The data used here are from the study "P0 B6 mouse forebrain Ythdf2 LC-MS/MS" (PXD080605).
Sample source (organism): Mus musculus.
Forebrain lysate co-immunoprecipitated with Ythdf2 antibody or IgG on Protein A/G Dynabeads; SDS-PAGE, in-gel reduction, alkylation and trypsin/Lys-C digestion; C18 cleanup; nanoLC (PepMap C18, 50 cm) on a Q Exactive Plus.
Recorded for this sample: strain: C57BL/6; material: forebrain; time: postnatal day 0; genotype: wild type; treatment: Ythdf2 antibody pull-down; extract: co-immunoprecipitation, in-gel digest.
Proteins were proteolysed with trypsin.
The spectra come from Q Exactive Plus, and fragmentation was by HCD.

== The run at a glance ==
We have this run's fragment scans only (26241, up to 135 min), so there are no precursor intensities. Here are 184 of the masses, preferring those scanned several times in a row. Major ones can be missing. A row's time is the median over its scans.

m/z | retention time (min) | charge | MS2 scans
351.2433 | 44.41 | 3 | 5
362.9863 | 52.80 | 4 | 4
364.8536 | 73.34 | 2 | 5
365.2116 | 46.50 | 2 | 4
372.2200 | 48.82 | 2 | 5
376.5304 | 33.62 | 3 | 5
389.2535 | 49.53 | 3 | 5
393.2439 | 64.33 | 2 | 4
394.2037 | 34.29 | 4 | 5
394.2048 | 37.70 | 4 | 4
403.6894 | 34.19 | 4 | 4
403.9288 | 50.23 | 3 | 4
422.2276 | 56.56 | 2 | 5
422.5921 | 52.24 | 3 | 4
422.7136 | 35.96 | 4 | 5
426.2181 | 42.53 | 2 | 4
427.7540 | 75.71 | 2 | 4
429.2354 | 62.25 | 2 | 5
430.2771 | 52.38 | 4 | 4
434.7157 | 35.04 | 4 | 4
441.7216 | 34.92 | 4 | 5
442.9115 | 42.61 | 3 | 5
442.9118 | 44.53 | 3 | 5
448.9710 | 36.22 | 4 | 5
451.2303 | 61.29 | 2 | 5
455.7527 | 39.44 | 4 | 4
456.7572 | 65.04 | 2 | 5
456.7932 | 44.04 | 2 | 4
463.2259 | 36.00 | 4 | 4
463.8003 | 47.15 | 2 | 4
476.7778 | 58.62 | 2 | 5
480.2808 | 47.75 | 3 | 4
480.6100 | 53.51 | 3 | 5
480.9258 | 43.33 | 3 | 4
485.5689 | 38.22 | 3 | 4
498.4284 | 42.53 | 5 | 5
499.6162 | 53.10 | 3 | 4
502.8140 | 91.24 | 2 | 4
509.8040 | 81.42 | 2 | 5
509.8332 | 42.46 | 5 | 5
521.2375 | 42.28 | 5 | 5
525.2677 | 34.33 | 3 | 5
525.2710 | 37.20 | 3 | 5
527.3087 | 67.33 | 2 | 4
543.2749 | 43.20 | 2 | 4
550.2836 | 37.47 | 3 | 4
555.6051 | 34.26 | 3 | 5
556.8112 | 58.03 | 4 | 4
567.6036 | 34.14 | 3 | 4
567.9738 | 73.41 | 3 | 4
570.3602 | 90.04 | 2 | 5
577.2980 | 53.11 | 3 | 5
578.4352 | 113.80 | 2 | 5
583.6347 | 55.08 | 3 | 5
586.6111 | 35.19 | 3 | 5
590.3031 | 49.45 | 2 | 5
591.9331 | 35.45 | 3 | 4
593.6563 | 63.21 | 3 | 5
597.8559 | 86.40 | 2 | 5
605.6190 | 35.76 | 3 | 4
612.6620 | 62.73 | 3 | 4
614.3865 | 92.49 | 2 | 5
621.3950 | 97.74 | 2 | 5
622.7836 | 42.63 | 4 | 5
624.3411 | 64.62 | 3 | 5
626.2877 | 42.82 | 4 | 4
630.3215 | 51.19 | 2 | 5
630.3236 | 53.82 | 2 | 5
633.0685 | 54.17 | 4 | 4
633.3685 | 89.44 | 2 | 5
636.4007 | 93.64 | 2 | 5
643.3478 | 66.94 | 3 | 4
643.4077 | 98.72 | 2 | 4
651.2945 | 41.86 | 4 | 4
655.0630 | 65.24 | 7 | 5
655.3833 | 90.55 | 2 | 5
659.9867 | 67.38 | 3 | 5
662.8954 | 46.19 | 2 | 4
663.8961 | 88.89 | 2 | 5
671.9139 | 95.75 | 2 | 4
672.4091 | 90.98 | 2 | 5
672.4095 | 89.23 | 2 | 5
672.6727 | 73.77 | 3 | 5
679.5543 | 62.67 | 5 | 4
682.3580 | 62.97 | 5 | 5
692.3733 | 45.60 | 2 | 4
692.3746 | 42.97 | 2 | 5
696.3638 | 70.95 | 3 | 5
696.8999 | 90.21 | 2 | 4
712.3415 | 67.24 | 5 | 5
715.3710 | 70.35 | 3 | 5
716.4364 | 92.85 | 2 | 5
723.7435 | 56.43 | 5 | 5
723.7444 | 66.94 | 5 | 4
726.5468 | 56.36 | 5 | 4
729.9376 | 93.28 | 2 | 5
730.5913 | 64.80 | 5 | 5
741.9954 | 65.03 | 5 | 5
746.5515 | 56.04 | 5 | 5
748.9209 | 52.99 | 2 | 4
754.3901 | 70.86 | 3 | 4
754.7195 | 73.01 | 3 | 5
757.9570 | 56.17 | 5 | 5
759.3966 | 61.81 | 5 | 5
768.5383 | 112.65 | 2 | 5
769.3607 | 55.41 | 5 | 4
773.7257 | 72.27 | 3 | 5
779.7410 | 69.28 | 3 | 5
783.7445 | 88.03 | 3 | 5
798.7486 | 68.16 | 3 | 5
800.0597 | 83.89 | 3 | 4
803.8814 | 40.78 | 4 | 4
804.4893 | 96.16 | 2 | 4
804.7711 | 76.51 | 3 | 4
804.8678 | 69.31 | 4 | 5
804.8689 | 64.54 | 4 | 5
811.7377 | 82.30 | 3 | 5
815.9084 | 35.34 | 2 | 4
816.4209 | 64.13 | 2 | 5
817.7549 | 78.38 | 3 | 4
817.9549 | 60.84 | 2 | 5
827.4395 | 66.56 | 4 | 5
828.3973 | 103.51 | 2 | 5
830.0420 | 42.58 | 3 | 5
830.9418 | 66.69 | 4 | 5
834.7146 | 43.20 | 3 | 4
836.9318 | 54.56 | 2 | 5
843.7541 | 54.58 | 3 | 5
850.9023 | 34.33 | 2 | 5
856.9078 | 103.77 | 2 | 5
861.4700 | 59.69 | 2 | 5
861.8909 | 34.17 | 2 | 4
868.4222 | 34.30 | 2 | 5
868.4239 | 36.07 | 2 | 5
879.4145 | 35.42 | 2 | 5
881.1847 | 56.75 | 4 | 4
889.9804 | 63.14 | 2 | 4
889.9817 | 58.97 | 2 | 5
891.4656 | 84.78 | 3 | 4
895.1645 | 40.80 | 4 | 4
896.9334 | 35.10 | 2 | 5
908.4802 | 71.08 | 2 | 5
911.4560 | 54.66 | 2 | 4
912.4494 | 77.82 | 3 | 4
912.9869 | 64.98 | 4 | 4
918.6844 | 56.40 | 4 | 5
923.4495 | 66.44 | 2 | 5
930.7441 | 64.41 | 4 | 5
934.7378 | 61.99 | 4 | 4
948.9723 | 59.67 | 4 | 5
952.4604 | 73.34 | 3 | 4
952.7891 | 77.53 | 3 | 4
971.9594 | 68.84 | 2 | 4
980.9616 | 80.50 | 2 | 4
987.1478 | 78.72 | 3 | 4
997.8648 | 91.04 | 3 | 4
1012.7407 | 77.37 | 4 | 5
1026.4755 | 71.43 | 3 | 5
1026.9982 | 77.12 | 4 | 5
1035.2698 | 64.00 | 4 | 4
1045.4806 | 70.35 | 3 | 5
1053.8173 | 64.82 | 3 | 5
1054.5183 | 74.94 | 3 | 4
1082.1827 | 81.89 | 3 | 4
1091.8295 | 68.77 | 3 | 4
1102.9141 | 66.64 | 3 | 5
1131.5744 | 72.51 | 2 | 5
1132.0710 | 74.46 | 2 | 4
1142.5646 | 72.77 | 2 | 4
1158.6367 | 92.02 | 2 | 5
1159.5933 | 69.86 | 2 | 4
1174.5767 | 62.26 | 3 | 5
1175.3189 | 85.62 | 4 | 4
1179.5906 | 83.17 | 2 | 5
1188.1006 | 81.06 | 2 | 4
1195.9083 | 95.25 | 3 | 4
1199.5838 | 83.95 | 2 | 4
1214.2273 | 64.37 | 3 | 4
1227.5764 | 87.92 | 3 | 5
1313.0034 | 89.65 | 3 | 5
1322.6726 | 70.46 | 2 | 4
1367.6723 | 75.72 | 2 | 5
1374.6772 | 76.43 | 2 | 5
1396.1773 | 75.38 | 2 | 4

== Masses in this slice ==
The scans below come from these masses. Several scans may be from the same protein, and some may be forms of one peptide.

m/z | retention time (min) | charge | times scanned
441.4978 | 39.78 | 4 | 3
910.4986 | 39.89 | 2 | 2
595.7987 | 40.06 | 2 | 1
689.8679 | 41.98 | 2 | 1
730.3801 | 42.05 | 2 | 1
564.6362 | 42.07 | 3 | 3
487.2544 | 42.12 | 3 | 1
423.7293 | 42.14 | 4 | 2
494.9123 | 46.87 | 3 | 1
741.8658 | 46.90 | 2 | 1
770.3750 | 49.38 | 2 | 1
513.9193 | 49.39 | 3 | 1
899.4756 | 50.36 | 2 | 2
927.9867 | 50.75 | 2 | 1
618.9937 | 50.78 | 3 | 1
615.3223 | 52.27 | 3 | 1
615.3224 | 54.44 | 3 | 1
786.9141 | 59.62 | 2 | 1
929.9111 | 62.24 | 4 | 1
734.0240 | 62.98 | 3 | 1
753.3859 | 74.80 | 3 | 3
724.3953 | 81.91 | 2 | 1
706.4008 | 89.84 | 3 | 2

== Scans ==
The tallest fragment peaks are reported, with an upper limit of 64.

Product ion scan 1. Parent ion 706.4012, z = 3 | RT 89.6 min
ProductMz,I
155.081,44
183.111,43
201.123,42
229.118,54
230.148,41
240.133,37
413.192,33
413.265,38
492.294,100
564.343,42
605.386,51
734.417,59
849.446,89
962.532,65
Top hit: LDLEKKVESLLDELAFVR
Confidence: high
Source protein: Alpha-internexin (Ina, P46660)
Ion assignments: 492.29 (y4) | 734.42 (y6 +EL) | 849.45 (y7 +D) | 962.53 (y8 +L) | 229.12 (b2 +LD) | 201.12 (a2)

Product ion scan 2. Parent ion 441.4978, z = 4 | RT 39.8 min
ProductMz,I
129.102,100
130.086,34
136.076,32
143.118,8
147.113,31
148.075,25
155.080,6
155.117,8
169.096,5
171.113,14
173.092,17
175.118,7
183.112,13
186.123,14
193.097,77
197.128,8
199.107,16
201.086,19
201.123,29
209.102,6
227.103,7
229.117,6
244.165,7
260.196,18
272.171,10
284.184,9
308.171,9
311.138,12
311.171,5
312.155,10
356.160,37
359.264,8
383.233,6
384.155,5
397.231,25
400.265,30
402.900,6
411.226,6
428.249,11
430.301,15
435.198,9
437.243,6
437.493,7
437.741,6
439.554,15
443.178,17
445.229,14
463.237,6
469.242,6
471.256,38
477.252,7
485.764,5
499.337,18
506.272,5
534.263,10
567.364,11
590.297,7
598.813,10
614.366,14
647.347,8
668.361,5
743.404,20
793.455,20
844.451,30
Top hit: KAEVEGKDLPEHAVLK
Confidence: very high
Source protein: Heterogeneous nuclear ribonucleoprotein U (Hnrnpu, Q8VEK3)
Ion assignments: 147.11 (y1 +K) | 260.20 (y2 +L) | 359.26 (y3 +V) | 430.30 (y4 +A) | 567.36 (y5 +H) | 284.18 (y5^2) | 793.46 (y7 +PE) | 397.23 (y7^2) | 402.90 (y11^3) | 668.36 (y12^2 +E) | 428.25 (b4) | 485.76 (b9^2) | 598.81 (b11^2 +PE) | 445.23 (b12^3 +H) | 129.10 (y1-18) | 130.09 (y1-17) | 183.11 (b2-17) | 311.17 (b3-18) | 312.16 (b3-17) | 411.23 (b4-17) | 477.25 (b9-17^2) | 590.30 (b11-17^2) | 437.24 (precursor-17^4) | 308.17 (internal HAV) | 435.20 (internal PEHA) | 534.26 (internal PEHAV) | 647.35 (internal PEHAVL) | 437.49 (precursor-17^4 iso1) | 437.74 (precursor-17^4 iso2)

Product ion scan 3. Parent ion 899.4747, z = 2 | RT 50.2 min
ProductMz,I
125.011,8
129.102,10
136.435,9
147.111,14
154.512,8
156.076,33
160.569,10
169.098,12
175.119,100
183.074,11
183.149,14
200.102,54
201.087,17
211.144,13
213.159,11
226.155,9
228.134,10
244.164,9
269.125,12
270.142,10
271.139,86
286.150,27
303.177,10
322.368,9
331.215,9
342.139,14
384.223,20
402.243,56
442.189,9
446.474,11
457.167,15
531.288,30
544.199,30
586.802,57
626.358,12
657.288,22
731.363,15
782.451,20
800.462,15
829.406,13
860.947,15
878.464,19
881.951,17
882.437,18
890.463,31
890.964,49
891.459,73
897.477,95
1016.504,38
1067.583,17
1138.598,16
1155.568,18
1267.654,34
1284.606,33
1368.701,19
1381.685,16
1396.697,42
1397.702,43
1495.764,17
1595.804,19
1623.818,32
Top hit: AQALLERDGLAEEVQR
Confidence: very high
Source protein: Alpha-internexin (Ina, P46660)
Ion assignments: 175.12 (y1 +R) | 303.18 (y2 +Q) | 402.24 (y3 +V) | 531.29 (y4 +E) | 731.36 (y6 +AE) | 1016.50 (y9 +DGL) | 586.80 (y10^2 +R) | 200.10 (b2 +AQ) | 271.14 (b3 +A) | 384.22 (b4 +L) | 626.36 (b6 +LE) | 782.45 (b7 +R) | 897.48 (b8 +D) | 1067.58 (b10 +GL) | 1267.65 (b12 +AE) | 1396.70 (b13 +E) | 1495.76 (b14 +V) | 1623.82 (b15 +Q) | 286.15 (y2-17) | 1155.57 (y10-17) | 1284.61 (y11-17) | 1397.70 (y12-17) | 183.07 (b2-17) | 1368.70 (a13) | 890.46 (precursor-18^2) | 890.96 (precursor-17^2) | 201.09 (internal AE) | 228.13 (internal VQ) | 891.46 (precursor-17^2 iso1)

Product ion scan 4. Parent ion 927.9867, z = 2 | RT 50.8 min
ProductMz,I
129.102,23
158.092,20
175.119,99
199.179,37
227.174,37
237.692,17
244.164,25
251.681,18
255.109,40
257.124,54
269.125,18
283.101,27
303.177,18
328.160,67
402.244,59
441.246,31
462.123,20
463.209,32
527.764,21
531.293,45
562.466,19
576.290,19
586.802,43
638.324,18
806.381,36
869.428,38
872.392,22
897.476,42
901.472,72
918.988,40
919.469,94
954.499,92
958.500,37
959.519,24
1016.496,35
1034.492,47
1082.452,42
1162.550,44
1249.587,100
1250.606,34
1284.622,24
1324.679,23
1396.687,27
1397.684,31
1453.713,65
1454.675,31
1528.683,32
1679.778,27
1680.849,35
Compared with scan 3, the neutral mass is about 57.02 Da heavier. The peaks in common include that scan's y1, y2, y3, y9 and y10^2. Moved by the same mass: scan 3's b2 to 257.12, b3 to 328.16, b4 to 441.25, b8 to 954.50, b12 to 1324.68.
Top hit: (+57.02)-AQALLERDGLAEEVQR
Confidence: moderate
Source protein: Alpha-internexin (Ina, P46660), if the peptide is right
Ion assignments: 175.12 (y1 +R) | 303.18 (y2 +Q) | 402.24 (y3 +V) | 901.47 (y8) | 1016.50 (y9 +D) | 586.80 (y10^2 +R) | 257.12 (b2 +(+57.02)-AQ) | 328.16 (b3 +A) | 441.25 (b4 +L) | 954.50 (b8) | 1324.68 (b12) | 1453.71 (b13 +E) | 1680.85 (b15 +VQ) | 158.09 (y1-17) | 1284.62 (y11-17) | 1397.68 (y12-17) | 919.47 (precursor-17^2) | 199.18 (internal LL-28) | 227.17 (internal LL)

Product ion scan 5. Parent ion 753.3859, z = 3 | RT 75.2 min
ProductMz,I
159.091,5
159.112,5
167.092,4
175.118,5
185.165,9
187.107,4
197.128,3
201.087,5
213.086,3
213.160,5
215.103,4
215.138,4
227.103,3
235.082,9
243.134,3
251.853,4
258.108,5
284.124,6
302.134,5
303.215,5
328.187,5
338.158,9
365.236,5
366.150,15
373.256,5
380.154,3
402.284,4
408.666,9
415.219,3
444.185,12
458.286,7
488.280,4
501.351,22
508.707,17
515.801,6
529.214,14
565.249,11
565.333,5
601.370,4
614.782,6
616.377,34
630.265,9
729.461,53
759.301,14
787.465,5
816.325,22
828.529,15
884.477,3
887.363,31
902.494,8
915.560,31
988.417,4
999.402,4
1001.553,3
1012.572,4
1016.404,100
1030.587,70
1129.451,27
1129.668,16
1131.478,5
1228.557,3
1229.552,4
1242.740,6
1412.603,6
Top hit: ELQNTAASEGQVVVLEC(+57.02)RVR
Confidence: low
Source protein: Palladin (Palld, Q9ET54), if the peptide is right
Ion assignments: 175.12 (y1 +R) | 1030.59 (y8) | 515.80 (y8^2) | 1129.67 (y9 +V) | 565.33 (y9^2) | 243.13 (b2 +EL) | 1228.56 (b12) | 1012.57 (y8-18) | 215.14 (a2) | 1229.55 (b12 iso1)

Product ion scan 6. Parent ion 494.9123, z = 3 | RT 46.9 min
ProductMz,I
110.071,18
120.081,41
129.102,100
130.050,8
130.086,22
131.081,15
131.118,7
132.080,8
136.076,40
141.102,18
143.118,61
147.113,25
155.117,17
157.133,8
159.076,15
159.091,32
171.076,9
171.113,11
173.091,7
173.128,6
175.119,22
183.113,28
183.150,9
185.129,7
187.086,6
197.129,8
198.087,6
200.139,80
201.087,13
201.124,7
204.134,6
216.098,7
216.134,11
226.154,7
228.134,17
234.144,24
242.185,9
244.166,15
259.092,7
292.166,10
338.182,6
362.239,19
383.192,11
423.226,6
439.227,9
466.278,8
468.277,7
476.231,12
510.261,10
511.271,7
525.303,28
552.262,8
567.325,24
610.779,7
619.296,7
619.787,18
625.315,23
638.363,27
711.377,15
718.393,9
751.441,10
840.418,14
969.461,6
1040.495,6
Top hit: NLQSAEEWYKSK
Confidence: very high
Source protein: Alpha-internexin (Ina, P46660)
Ion assignments: 147.11 (y1 +K) | 234.14 (y2 +S) | 362.24 (y3 +K) | 525.30 (y4 +Y) | 711.38 (y5 +W) | 840.42 (y6 +E) | 969.46 (y7 +E) | 1040.50 (y8 +A) | 228.13 (b2 +NL) | 129.10 (y1-18) | 130.09 (y1-17) | 216.13 (y2-18) | 476.23 (y7-18^2) | 619.30 (y10-18^2) | 619.79 (y10-17^2) | 338.18 (b3-18) | 200.14 (a2) | 136.08 (imm. Y) | 159.09 (imm. W)

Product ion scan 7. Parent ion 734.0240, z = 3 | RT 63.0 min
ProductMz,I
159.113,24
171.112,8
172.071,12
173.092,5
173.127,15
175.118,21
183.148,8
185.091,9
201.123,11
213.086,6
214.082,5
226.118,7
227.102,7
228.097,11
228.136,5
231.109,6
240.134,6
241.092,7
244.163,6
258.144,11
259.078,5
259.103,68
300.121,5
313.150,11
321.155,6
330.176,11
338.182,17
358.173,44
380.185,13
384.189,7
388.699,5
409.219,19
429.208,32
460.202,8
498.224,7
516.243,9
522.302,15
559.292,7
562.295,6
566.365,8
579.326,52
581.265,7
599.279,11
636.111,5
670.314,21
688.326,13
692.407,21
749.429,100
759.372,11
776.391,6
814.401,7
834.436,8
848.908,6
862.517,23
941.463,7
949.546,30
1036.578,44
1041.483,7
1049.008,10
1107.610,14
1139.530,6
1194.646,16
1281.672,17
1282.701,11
Top hit: (+57.02)-SNVASTAAC(+57.02)SSASSLGLGLAYR
Confidence: moderate
Source protein: Alpha-internexin (Ina, P46660), if the peptide is right
Ion assignments: 175.12 (y1 +R) | 338.18 (y2 +Y) | 409.22 (y3 +A) | 522.30 (y4 +L) | 579.33 (y5 +G) | 692.41 (y6 +L) | 749.43 (y7 +G) | 862.52 (y8 +L) | 949.55 (y9 +S) | 1036.58 (y10 +S) | 1107.61 (y11 +A) | 1194.65 (y12 +S) | 1281.67 (y13 +S) | 259.10 (b2 +(+57.02)-SN) | 358.17 (b3 +V) | 429.21 (b4 +A) | 516.24 (b5 +S) | 688.33 (b7 +TA) | 759.37 (b8 +A) | 321.16 (y2-17) | 562.30 (y5-17) | 241.09 (b2-18) | 498.22 (b5-18) | 599.28 (b6-18) | 670.31 (b7-18) | 231.11 (a2) | 330.18 (a3) | 171.11 (internal VA) | 173.09 (internal TA) | 173.13 (internal SL-28) | 201.12 (internal SL) | 228.14 (internal GLG) | 240.13 (internal VAS-18) | 258.14 (internal VAS)

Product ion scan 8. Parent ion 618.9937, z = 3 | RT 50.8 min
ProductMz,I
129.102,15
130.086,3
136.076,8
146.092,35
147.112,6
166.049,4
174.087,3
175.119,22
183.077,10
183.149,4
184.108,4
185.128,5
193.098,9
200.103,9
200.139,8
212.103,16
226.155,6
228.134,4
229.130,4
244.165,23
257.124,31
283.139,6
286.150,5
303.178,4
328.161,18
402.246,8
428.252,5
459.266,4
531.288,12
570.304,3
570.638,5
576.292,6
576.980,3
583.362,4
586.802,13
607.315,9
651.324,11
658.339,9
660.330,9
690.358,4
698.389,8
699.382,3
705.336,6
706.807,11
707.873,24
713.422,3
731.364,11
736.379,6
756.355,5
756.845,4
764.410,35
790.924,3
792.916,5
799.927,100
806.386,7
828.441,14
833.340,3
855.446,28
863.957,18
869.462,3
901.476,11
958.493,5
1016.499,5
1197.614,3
Compared with scan 3, the neutral mass is about 57.02 Da heavier. The peaks in common include scan 3's y1, y2, y3, y4, y6, y9 and y10^2. Shifted by that mass: scan 3's b2 to 257.12, b3 to 328.16.
Top hit: (+57.02)-AQALLERDGLAEEVQR
Confidence: high
Source protein: Alpha-internexin (Ina, P46660)
Ion assignments: 175.12 (y1 +R) | 303.18 (y2 +Q) | 402.25 (y3 +V) | 531.29 (y4 +E) | 660.33 (y5 +E) | 731.36 (y6 +A) | 901.48 (y8 +GL) | 1016.50 (y9 +D) | 586.80 (y10^2 +R) | 651.32 (y11^2 +E) | 707.87 (y12^2 +L) | 764.41 (y13^2 +L) | 799.93 (y14^2 +A) | 863.96 (y15^2 +Q) | 257.12 (b2 +(+57.02)-AQ) | 328.16 (b3 +A) | 286.15 (y2-17) | 790.92 (y14-18^2) | 855.45 (y15-17^2) | 229.13 (a2) | 185.13 (internal AL) | 200.10 (internal QA) | 200.14 (internal VQ-28) | 228.13 (internal VQ)

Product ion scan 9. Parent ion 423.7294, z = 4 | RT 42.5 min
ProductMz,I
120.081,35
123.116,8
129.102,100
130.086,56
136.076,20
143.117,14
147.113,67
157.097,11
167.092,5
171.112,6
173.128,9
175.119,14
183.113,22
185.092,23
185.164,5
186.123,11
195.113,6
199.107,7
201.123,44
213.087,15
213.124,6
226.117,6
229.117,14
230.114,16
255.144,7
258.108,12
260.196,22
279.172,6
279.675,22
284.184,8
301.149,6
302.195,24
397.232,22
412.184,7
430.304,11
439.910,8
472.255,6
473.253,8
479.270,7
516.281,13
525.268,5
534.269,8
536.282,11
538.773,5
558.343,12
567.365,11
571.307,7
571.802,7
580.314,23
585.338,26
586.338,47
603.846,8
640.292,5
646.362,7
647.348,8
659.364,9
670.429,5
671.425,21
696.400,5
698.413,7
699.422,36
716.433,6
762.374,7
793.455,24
Relative to scan 2, this peptide measures about 71.07 Da lighter. Recurring here: scan 2's y1, y2, y4, y5, y5^2, y7 and y7^2.
Top hit: (+57.02)-AEVEGKDLPEHAVLK
Confidence: low
Also possible: AE(+57.02)VEGKDLPEHAVLK (very low)
Source protein: Heterogeneous nuclear ribonucleoprotein U (Hnrnpu, Q8VEK3), if the peptide is right
Ion assignments, assuming the first: 147.11 (y1 +K) | 260.20 (y2 +L) | 430.30 (y4 +AV) | 567.37 (y5 +H) | 284.18 (y5^2) | 696.40 (y6 +E) | 793.46 (y7 +P) | 397.23 (y7^2) | 603.85 (y11^2) | 258.11 (b2 +(+57.02)-AE) | 129.10 (y1-18) | 130.09 (y1-17) | 659.36 (y12-18^2) | 230.11 (a2) | 301.15 (internal GKD) | 534.27 (internal PEHAV) | 647.35 (internal PEHAVL)

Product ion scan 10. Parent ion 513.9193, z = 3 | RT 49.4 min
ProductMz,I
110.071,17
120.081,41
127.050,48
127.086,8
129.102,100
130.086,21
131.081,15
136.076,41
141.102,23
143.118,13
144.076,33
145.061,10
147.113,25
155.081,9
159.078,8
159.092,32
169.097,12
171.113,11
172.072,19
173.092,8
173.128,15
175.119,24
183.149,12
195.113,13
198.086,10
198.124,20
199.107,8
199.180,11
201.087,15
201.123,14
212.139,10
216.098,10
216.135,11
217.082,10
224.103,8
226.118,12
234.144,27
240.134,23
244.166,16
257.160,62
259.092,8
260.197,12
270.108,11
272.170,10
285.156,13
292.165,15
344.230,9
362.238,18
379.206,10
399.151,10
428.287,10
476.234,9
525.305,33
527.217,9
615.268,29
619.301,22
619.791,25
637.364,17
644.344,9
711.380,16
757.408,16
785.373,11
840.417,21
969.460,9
Relative to scan 6, the neutral mass is about 57.02 Da heavier. Shared peaks include that scan's y1, y2, y3, y4, y5, y6 and y7. Shifted by that mass: that scan's b2 to 285.16.
Top hit: (+57.02)-NLQSAEEWYKSK
Confidence: high
Source protein: Alpha-internexin (Ina, P46660)
Ion assignments: 147.11 (y1 +K) | 234.14 (y2 +S) | 362.24 (y3 +K) | 525.31 (y4 +Y) | 711.38 (y5 +W) | 840.42 (y6 +E) | 969.46 (y7 +E) | 172.07 (b1 +(+57.02)-N) | 285.16 (b2 +L) | 129.10 (y1-18) | 130.09 (y1-17) | 216.14 (y2-18) | 344.23 (y3-18) | 476.23 (y7-18^2) | 619.30 (y10-18^2) | 619.79 (y10-17^2) | 144.08 (a1) | 257.16 (a2) | 136.08 (imm. Y) | 159.09 (imm. W)

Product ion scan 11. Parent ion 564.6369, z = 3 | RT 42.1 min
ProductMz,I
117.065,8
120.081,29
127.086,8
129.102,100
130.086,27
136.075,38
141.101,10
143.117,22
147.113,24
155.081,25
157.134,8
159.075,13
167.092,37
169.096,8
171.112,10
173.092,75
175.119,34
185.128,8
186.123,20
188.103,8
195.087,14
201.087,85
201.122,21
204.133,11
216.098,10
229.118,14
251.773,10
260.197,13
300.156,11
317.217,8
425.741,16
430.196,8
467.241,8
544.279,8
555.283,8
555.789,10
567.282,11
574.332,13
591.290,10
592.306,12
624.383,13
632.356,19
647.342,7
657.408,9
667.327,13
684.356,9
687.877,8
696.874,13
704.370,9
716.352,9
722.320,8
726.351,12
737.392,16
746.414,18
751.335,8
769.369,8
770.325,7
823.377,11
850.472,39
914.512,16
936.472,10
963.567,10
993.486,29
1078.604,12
Top hit: AEVEGKDLPEH(+57.02)AVLK
Confidence: moderate
Source protein: Heterogeneous nuclear ribonucleoprotein U (Hnrnpu, Q8VEK3), if the peptide is right
Ion assignments: 147.11 (y1 +K) | 260.20 (y2 +L) | 624.38 (y5 +H(+57.02)AV) | 850.47 (y7 +PE) | 425.74 (y7^2) | 963.57 (y8 +L) | 1078.60 (y9 +D) | 632.36 (y11^2 +GK) | 696.87 (y12^2 +E) | 746.41 (y13^2 +V) | 201.09 (b2 +AE) | 300.16 (b3 +V) | 667.33 (b12^2) | 129.10 (y1-18) | 130.09 (y1-17) | 687.88 (y12-18^2) | 737.39 (y13-18^2) | 173.09 (a2) | 430.20 (internal EGKD) | 591.29 (internal PEH(+57.02)AV) | 704.37 (internal PEH(+57.02)AVL)

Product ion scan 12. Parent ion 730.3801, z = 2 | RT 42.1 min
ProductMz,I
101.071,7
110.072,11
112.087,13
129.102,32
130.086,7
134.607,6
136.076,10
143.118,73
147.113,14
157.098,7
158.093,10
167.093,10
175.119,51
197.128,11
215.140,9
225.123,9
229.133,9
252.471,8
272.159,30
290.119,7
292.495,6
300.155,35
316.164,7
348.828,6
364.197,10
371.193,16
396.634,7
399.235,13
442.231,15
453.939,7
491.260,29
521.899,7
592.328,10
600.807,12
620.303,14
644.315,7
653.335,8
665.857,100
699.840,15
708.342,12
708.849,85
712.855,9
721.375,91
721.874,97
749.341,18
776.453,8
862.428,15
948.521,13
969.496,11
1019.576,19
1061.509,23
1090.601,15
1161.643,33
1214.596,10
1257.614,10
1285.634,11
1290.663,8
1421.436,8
Top hit: ELRAQLEEASSAR
Confidence: very high
Source protein: Alpha-internexin (Ina, P46660)
Ion assignments: 175.12 (y1 +R) | 491.26 (y5) | 620.30 (y6 +E) | 749.34 (y7 +E) | 862.43 (y8 +L) | 1061.51 (y10 +AQ) | 665.86 (y12^2 +LR) | 399.24 (b3 +ELR) | 969.50 (b8) | 1214.60 (b11 +ASS) | 1285.63 (b12 +A) | 158.09 (y1-17) | 229.13 (y2-17) | 316.16 (y3-17) | 600.81 (y11-17^2) | 225.12 (b2-18) | 215.14 (a2) | 721.38 (precursor-18^2) | 721.87 (precursor-17^2) | 371.19 (internal QLE) | 442.23 (internal AQLE) | 101.07 (imm. Q) | 112.09 (imm. R-17)

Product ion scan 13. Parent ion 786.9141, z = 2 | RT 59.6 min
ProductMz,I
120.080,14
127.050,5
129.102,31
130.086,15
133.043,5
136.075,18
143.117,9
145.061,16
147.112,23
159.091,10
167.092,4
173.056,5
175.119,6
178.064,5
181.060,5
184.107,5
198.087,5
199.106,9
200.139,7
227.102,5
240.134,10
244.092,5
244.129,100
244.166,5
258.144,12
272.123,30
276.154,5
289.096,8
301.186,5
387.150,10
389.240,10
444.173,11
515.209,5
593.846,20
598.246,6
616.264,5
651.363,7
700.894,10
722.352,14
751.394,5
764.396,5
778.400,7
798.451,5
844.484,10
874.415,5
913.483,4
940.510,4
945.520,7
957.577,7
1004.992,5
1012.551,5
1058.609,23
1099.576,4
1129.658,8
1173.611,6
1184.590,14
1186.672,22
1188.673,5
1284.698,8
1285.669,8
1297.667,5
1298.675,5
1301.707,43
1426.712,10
Top hit: (+57.02)-DVDGATLARLDLEK
Confidence: low
Also possible: D(+57.02)VDGATLARLDLEK (low)
Source protein: Alpha-internexin (Ina, P46660)
Ion assignments, assuming the first: 147.11 (y1 +K) | 276.15 (y2 +E) | 389.24 (y3 +L) | 844.48 (y7) | 957.58 (y8 +L) | 1058.61 (y9 +T) | 1129.66 (y10 +A) | 1186.67 (y11 +G) | 593.85 (y11^2) | 1301.71 (y12 +D) | 651.36 (y12^2) | 700.89 (y13^2 +V) | 173.06 (b1 +(+57.02)-D) | 272.12 (b2 +V) | 387.15 (b3 +D) | 444.17 (b4 +G) | 515.21 (b5 +A) | 616.26 (b6 +T) | 1184.59 (b11) | 1297.67 (b12 +L) | 1426.71 (b13 +E) | 129.10 (y1-18) | 130.09 (y1-17) | 258.14 (y2-18) | 1284.70 (y12-17) | 598.25 (b6-18) | 145.06 (a1) | 244.13 (a2) | 778.40 (precursor-17^2) | 244.09 (internal DGA) | 1298.68 (b12 iso1)

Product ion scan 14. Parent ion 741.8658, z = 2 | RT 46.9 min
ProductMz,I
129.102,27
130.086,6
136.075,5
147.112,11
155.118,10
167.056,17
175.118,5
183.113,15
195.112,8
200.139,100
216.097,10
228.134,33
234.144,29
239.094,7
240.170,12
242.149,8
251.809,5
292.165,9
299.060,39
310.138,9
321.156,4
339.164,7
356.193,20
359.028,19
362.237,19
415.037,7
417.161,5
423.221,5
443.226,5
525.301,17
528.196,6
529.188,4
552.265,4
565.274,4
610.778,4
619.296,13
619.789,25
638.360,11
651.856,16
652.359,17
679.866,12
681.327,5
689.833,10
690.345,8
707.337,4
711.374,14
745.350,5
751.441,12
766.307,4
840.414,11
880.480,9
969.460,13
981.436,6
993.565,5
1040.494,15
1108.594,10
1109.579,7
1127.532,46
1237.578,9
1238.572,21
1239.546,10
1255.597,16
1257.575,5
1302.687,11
The same neutral mass as scan 6, in a different charge state and at about the same time. The peaks in common include scan 6's y1, y2, y3, y4, y5, y6, y7 and y8.
Top hit: NLQSAEEWYKSK
Confidence: very high
Source protein: Alpha-internexin (Ina, P46660)
Ion assignments: 147.11 (y1 +K) | 234.14 (y2 +S) | 362.24 (y3 +K) | 525.30 (y4 +Y) | 711.37 (y5 +W) | 840.41 (y6 +E) | 969.46 (y7 +E) | 1040.49 (y8 +A) | 1127.53 (y9 +S) | 1255.60 (y10 +Q) | 228.13 (b2 +NL) | 356.19 (b3 +Q) | 443.23 (b4 +S) | 129.10 (y1-18) | 130.09 (y1-17) | 1237.58 (y10-18) | 1238.57 (y10-17) | 619.30 (y10-18^2) | 619.79 (y10-17^2) | 339.16 (b3-17) | 200.14 (a2) | 216.10 (internal QS) | 242.15 (internal LQ) | 292.17 (internal YK) | 417.16 (internal SAEE) | 565.27 (internal WYKS) | 136.08 (imm. Y)

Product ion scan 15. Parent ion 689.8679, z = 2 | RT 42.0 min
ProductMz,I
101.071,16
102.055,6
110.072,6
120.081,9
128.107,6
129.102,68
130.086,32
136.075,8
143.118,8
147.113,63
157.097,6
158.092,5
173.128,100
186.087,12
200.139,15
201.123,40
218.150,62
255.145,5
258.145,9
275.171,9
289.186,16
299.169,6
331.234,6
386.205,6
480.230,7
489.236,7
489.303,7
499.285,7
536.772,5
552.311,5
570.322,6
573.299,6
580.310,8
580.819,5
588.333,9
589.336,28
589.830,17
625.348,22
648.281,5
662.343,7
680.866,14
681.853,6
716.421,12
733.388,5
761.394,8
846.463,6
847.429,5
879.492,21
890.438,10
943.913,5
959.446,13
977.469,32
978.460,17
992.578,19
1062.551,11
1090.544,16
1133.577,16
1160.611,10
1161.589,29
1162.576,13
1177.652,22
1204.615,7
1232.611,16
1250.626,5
Top hit: EIRAQYESLAAK
Confidence: very high
Source protein: Alpha-internexin (Ina, P46660)
Ion assignments: 147.11 (y1 +K) | 218.15 (y2 +A) | 289.19 (y3 +A) | 489.30 (y5 +SL) | 625.35 (y11^2) | 761.39 (b6) | 890.44 (b7 +E) | 977.47 (b8 +S) | 489.24 (b8^2) | 1090.54 (b9 +L) | 1161.59 (b10 +A) | 129.10 (y1-18) | 130.09 (y1-17) | 200.14 (y2-18) | 201.12 (y2-17) | 480.23 (b8-18^2) | 536.77 (b9-18^2) | 102.06 (a1) | 1062.55 (a9) | 680.87 (precursor-18^2) | 101.07 (imm. Q) | 136.08 (imm. Y)

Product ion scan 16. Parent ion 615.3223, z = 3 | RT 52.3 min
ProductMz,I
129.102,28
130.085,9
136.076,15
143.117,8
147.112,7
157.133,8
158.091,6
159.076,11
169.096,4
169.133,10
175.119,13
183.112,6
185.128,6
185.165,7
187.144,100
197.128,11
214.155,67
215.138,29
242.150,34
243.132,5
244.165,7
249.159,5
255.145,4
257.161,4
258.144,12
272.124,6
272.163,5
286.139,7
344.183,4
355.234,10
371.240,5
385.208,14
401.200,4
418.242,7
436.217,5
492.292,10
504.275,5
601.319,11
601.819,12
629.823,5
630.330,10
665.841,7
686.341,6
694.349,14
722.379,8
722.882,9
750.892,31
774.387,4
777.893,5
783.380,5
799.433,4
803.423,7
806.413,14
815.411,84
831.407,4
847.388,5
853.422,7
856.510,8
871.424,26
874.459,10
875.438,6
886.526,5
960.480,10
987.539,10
Top hit: TIEIEGLRGANE(+57.02)SLER
Confidence: low
Also possible: TIEIE(+57.02)GLRGANESLER (very low)
Source protein: Alpha-internexin (Ina, P46660), if the peptide is right
Ion assignments, assuming the first: 175.12 (y1 +R) | 504.28 (y4 +SLE) | 601.32 (y10^2) | 629.82 (y11^2 +G) | 694.35 (y12^2 +E) | 750.89 (y13^2 +I) | 815.41 (y14^2 +E) | 215.14 (b2 +TI) | 344.18 (b3 +E) | 158.09 (y1-17) | 806.41 (y14-18^2) | 197.13 (b2-18) | 187.14 (a2) | 243.13 (internal IE) | 601.82 (y10^2 iso1)

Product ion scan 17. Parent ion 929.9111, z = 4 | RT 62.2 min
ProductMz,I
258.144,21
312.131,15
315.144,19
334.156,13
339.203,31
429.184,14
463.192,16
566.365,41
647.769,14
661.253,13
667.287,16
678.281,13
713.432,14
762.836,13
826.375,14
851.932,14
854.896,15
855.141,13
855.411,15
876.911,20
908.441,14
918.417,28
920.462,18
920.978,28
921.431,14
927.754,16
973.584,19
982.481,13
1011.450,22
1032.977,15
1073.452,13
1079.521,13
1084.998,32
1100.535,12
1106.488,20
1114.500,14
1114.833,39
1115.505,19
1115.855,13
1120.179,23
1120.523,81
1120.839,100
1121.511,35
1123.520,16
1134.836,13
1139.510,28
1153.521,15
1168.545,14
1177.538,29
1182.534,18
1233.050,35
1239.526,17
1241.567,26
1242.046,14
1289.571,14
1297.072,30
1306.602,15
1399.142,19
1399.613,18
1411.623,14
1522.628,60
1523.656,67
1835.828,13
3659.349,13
Top hit: unidentified

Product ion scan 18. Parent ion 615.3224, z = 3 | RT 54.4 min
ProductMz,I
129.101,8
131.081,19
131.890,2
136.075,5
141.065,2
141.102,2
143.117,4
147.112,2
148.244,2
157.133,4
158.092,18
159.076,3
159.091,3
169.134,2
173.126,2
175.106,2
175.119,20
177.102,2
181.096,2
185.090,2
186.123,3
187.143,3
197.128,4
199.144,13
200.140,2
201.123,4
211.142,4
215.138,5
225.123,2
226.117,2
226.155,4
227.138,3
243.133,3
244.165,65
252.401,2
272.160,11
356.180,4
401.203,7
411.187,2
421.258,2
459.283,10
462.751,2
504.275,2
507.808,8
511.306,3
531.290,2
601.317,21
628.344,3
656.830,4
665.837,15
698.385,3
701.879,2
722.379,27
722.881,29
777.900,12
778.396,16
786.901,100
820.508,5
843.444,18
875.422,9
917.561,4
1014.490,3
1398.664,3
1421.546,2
Top hit: (+57.02)-TIEIEGLRGANESLER
Confidence: high
Source protein: Alpha-internexin (Ina, P46660)
Ion assignments: 175.12 (y1 +R) | 504.28 (y4 +SLE) | 875.42 (y8) | 601.32 (y11^2 +GLR) | 665.84 (y12^2 +E) | 722.38 (y13^2 +I) | 786.90 (y14^2 +E) | 843.44 (y15^2 +I) | 159.08 (b1 +(+57.02)-T) | 272.16 (b2 +I) | 401.20 (b3 +E) | 158.09 (y1-17) | 1014.49 (y9-17) | 656.83 (y12-18^2) | 777.90 (y14-18^2) | 778.40 (y14-17^2) | 131.08 (a1) | 244.17 (a2) | 173.13 (internal SL-28) | 201.12 (internal SL) | 215.14 (internal IE-28) | 225.12 (internal IE-18) | 243.13 (internal IE) | 722.88 (y13^2 iso1)

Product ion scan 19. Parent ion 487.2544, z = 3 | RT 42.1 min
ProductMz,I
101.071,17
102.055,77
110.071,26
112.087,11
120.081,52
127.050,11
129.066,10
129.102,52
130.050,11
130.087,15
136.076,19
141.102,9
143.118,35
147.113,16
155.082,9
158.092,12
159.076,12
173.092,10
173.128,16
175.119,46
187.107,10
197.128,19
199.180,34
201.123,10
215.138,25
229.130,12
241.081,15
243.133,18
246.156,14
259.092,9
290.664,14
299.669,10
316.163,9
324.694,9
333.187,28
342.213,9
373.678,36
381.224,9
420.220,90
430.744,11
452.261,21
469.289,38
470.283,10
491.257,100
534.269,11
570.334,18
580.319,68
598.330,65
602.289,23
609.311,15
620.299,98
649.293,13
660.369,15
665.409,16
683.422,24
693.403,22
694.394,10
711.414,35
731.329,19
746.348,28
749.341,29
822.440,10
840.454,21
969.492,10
Same neutral mass as scan 12, in a different charge state and at about the same time. The peaks in common include that scan's b8, y1, y5, y6 and y7.
Top hit: ELRAQLEEASSAR
Confidence: very high
Source protein: Alpha-internexin (Ina, P46660)
Ion assignments: 175.12 (y1 +R) | 246.16 (y2 +A) | 333.19 (y3 +S) | 420.22 (y4 +S) | 491.26 (y5 +A) | 620.30 (y6 +E) | 749.34 (y7 +E) | 609.31 (y11^2) | 243.13 (b2 +EL) | 598.33 (b5 +RAQ) | 299.67 (b5^2) | 711.41 (b6 +L) | 840.45 (b7 +E) | 969.49 (b8 +E) | 158.09 (y1-17) | 229.13 (y2-17) | 316.16 (y3-17) | 602.29 (y6-18) | 731.33 (y7-18) | 381.22 (b3-18) | 452.26 (b4-18) | 580.32 (b5-18) | 290.66 (b5-18^2) | 693.40 (b6-18) | 694.39 (b6-17) | 822.44 (b7-18) | 102.06 (a1) | 215.14 (a2) | 570.33 (a5) | 683.42 (a6) | 159.08 (internal AS) | 241.08 (internal EE-18) | 259.09 (internal EE) | 469.29 (internal LRAQ) | 101.07 (imm. Q) | 112.09 (imm. R-17)

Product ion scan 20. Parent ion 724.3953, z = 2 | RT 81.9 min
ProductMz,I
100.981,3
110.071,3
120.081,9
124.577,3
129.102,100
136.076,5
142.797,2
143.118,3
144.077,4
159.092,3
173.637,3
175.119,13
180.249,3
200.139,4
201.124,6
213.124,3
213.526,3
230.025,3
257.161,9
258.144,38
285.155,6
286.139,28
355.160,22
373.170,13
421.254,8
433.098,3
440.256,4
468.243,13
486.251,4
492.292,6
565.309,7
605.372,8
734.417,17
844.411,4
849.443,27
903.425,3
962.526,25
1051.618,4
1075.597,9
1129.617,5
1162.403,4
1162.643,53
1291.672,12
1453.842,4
Relative to scan 1, the neutral mass is about 669.41 Da lighter. Recurring here: scan 1's y4, y6, y7 and y8.
Top hit: (+57.02)-VESLLDELAFVR
Confidence: moderate
Also possible: VE(+57.02)SLLDELAFVR (very low)
Source protein: Alpha-internexin (Ina, P46660)
Ion assignments, assuming the first: 175.12 (y1 +R) | 421.25 (y3 +FV) | 492.29 (y4 +A) | 605.37 (y5 +L) | 734.42 (y6 +E) | 849.44 (y7 +D) | 962.53 (y8 +L) | 1075.60 (y9 +L) | 1162.64 (y10 +S) | 1291.67 (y11 +E) | 286.14 (b2 +(+57.02)-VE) | 373.17 (b3 +S) | 486.25 (b4 +L) | 257.16 (y2-17) | 355.16 (b3-18) | 468.24 (b4-18) | 129.10 (a1) | 258.14 (a2) | 201.12 (internal SL) | 120.08 (imm. F)

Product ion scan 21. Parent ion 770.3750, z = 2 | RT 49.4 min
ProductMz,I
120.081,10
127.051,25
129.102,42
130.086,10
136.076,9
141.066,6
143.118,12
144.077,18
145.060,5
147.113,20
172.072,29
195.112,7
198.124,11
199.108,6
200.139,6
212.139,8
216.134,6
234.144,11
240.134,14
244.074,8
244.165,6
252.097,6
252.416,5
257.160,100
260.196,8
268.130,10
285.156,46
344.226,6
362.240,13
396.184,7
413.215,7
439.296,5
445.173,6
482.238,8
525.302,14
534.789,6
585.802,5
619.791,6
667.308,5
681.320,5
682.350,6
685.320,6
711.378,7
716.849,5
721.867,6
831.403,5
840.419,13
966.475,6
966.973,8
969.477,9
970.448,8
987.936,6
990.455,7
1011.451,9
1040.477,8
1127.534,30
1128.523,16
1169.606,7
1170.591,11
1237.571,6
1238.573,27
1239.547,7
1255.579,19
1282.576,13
The same neutral mass as scan 10, at another charge and at about the same time. Recurring here: that scan's b2, y1, y2, y3, y4, y5, y6 and y7.
Top hit: (+57.02)-NLQSAEEWYKSK
Confidence: moderate
Source protein: Alpha-internexin (Ina, P46660), if the peptide is right
Ion assignments: 147.11 (y1 +K) | 234.14 (y2 +S) | 362.24 (y3 +K) | 525.30 (y4 +Y) | 711.38 (y5 +W) | 840.42 (y6 +E) | 969.48 (y7 +E) | 1127.53 (y9 +SA) | 1255.58 (y10 +Q) | 172.07 (b1 +(+57.02)-N) | 285.16 (b2 +L) | 413.22 (b3 +Q) | 129.10 (y1-18) | 130.09 (y1-17) | 216.13 (y2-18) | 344.23 (y3-18) | 1237.57 (y10-18) | 1238.57 (y10-17) | 619.79 (y10-17^2) | 268.13 (b2-17) | 396.18 (b3-17) | 482.24 (b4-18) | 144.08 (a1) | 257.16 (a2) | 445.17 (internal EEW) | 136.08 (imm. Y)

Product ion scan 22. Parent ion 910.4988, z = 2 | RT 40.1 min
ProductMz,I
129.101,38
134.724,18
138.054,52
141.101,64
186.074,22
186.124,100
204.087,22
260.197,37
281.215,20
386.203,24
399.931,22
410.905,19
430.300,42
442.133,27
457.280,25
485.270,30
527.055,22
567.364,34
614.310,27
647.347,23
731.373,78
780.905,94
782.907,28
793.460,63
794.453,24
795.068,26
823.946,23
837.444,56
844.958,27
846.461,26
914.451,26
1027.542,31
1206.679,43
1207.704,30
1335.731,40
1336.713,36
Against scan 2, the neutral mass is about 57.02 Da heavier. Recurring here: that scan's y2, y4, y5 and y7. Moved by the same mass: that scan's b4 to 485.27.
Top hit: KAE(+57.02)VEGKDLPEHAVLK
Confidence: low
Also possible: (+57.02)-KAEVEGKDLPEHAVLK (very low); K(+57.02)AEVEGKDLPEHAVLK (very low)
Source protein: Heterogeneous nuclear ribonucleoprotein U (Hnrnpu, Q8VEK3), if the peptide is right
Ion assignments, assuming the first: 260.20 (y2 +LK) | 430.30 (y4 +AV) | 567.36 (y5 +H) | 793.46 (y7 +PE) | 1206.68 (y11) | 1335.73 (y12 +E) | 846.46 (y15^2 +AE(+57.02)V) | 386.20 (b3 +KAE(+57.02)) | 485.27 (b4 +V) | 614.31 (b5 +E) | 914.45 (b8 +GKD) | 1027.54 (b9 +L) | 731.37 (b13^2) | 780.91 (b14^2 +V) | 837.44 (b15^2 +L) | 129.10 (y1-18) | 457.28 (a4) | 186.12 (internal GK) | 647.35 (internal PEHAVL)

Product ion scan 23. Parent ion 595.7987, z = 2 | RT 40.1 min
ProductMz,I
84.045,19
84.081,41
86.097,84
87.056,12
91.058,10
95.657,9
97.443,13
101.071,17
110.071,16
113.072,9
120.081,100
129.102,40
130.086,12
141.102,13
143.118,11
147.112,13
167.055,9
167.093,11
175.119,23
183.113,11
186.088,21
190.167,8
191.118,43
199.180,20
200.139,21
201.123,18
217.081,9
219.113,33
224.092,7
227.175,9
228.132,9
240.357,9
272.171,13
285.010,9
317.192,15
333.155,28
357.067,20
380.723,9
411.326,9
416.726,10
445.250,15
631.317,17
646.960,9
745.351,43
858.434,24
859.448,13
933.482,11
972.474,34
Top hit: FANLNE(+57.02)QAAR
Confidence: high
Source protein: Alpha-internexin (Ina, P46660)
Ion assignments: 175.12 (y1 +R) | 317.19 (y3 +AA) | 445.25 (y4 +Q) | 631.32 (y5 +E(+57.02)) | 745.35 (y6 +N) | 858.43 (y7 +L) | 972.47 (y8 +N) | 219.11 (b2 +FA) | 333.16 (b3 +N) | 191.12 (a2) | 186.09 (internal AN) | 200.14 (internal NL-28) | 228.13 (internal NL) | 84.05 (imm. Q-17) | 86.10 (imm. L/I) | 87.06 (imm. N) | 101.07 (imm. Q) | 120.08 (imm. F)

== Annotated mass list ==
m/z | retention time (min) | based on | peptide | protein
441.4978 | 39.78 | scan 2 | KAEVEGKDLPEHAVLK | Hnrnpu
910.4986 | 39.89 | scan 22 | KAE(+57.02)VEGKDLPEHAVLK (uncertain) | Hnrnpu, if the peptide is right
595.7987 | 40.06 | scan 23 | FANLNE(+57.02)QAAR | Ina
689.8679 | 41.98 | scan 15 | EIRAQYESLAAK | Ina
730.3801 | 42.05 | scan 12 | ELRAQLEEASSAR | Ina
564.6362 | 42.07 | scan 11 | AEVEGKDLPEH(+57.02)AVLK (uncertain) | Hnrnpu, if the peptide is right
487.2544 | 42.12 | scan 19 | ELRAQLEEASSAR | Ina
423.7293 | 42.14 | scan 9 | (+57.02)-AEVEGKDLPEHAVLK (uncertain) | Hnrnpu, if the peptide is right
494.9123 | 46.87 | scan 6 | NLQSAEEWYKSK | Ina
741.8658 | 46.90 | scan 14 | NLQSAEEWYKSK | Ina
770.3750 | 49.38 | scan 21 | (+57.02)-NLQSAEEWYKSK (uncertain) | Ina, if the peptide is right
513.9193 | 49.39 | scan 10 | (+57.02)-NLQSAEEWYKSK | Ina
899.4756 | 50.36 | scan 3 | AQALLERDGLAEEVQR | Ina
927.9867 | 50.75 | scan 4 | (+57.02)-AQALLERDGLAEEVQR (uncertain) | Ina, if the peptide is right
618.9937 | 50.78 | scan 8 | (+57.02)-AQALLERDGLAEEVQR | Ina
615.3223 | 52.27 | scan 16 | TIEIEGLRGANE(+57.02)SLER (uncertain) | Ina, if the peptide is right
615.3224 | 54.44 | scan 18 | (+57.02)-TIEIEGLRGANESLER | Ina
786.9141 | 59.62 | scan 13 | (+57.02)-DVDGATLARLDLEK (site uncertain) | Ina
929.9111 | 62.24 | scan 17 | unassigned | -
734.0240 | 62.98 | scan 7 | (+57.02)-SNVASTAAC(+57.02)SSASSLGLGLAYR (uncertain) | Ina, if the peptide is right
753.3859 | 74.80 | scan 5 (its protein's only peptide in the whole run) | ELQNTAASEGQVVVLEC(+57.02)RVR (uncertain) | Palld, if the peptide is right (rests on one peptide)
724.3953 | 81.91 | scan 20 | (+57.02)-VESLLDELAFVR (site uncertain) | Ina
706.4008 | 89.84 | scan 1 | LDLEKKVESLLDELAFVR | Ina

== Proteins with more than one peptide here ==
- Scans 1, 3, 6, 8, 10, 12, 13, 14, 15, 18, 19, 20 and 23: 9 peptides of Alpha-internexin (Ina, P46660). These scans cover residues 149-177, 202-228, 267-300 and 323-338 of its 501 residues. Scans 4, 7, 16 and 21 may belong here too.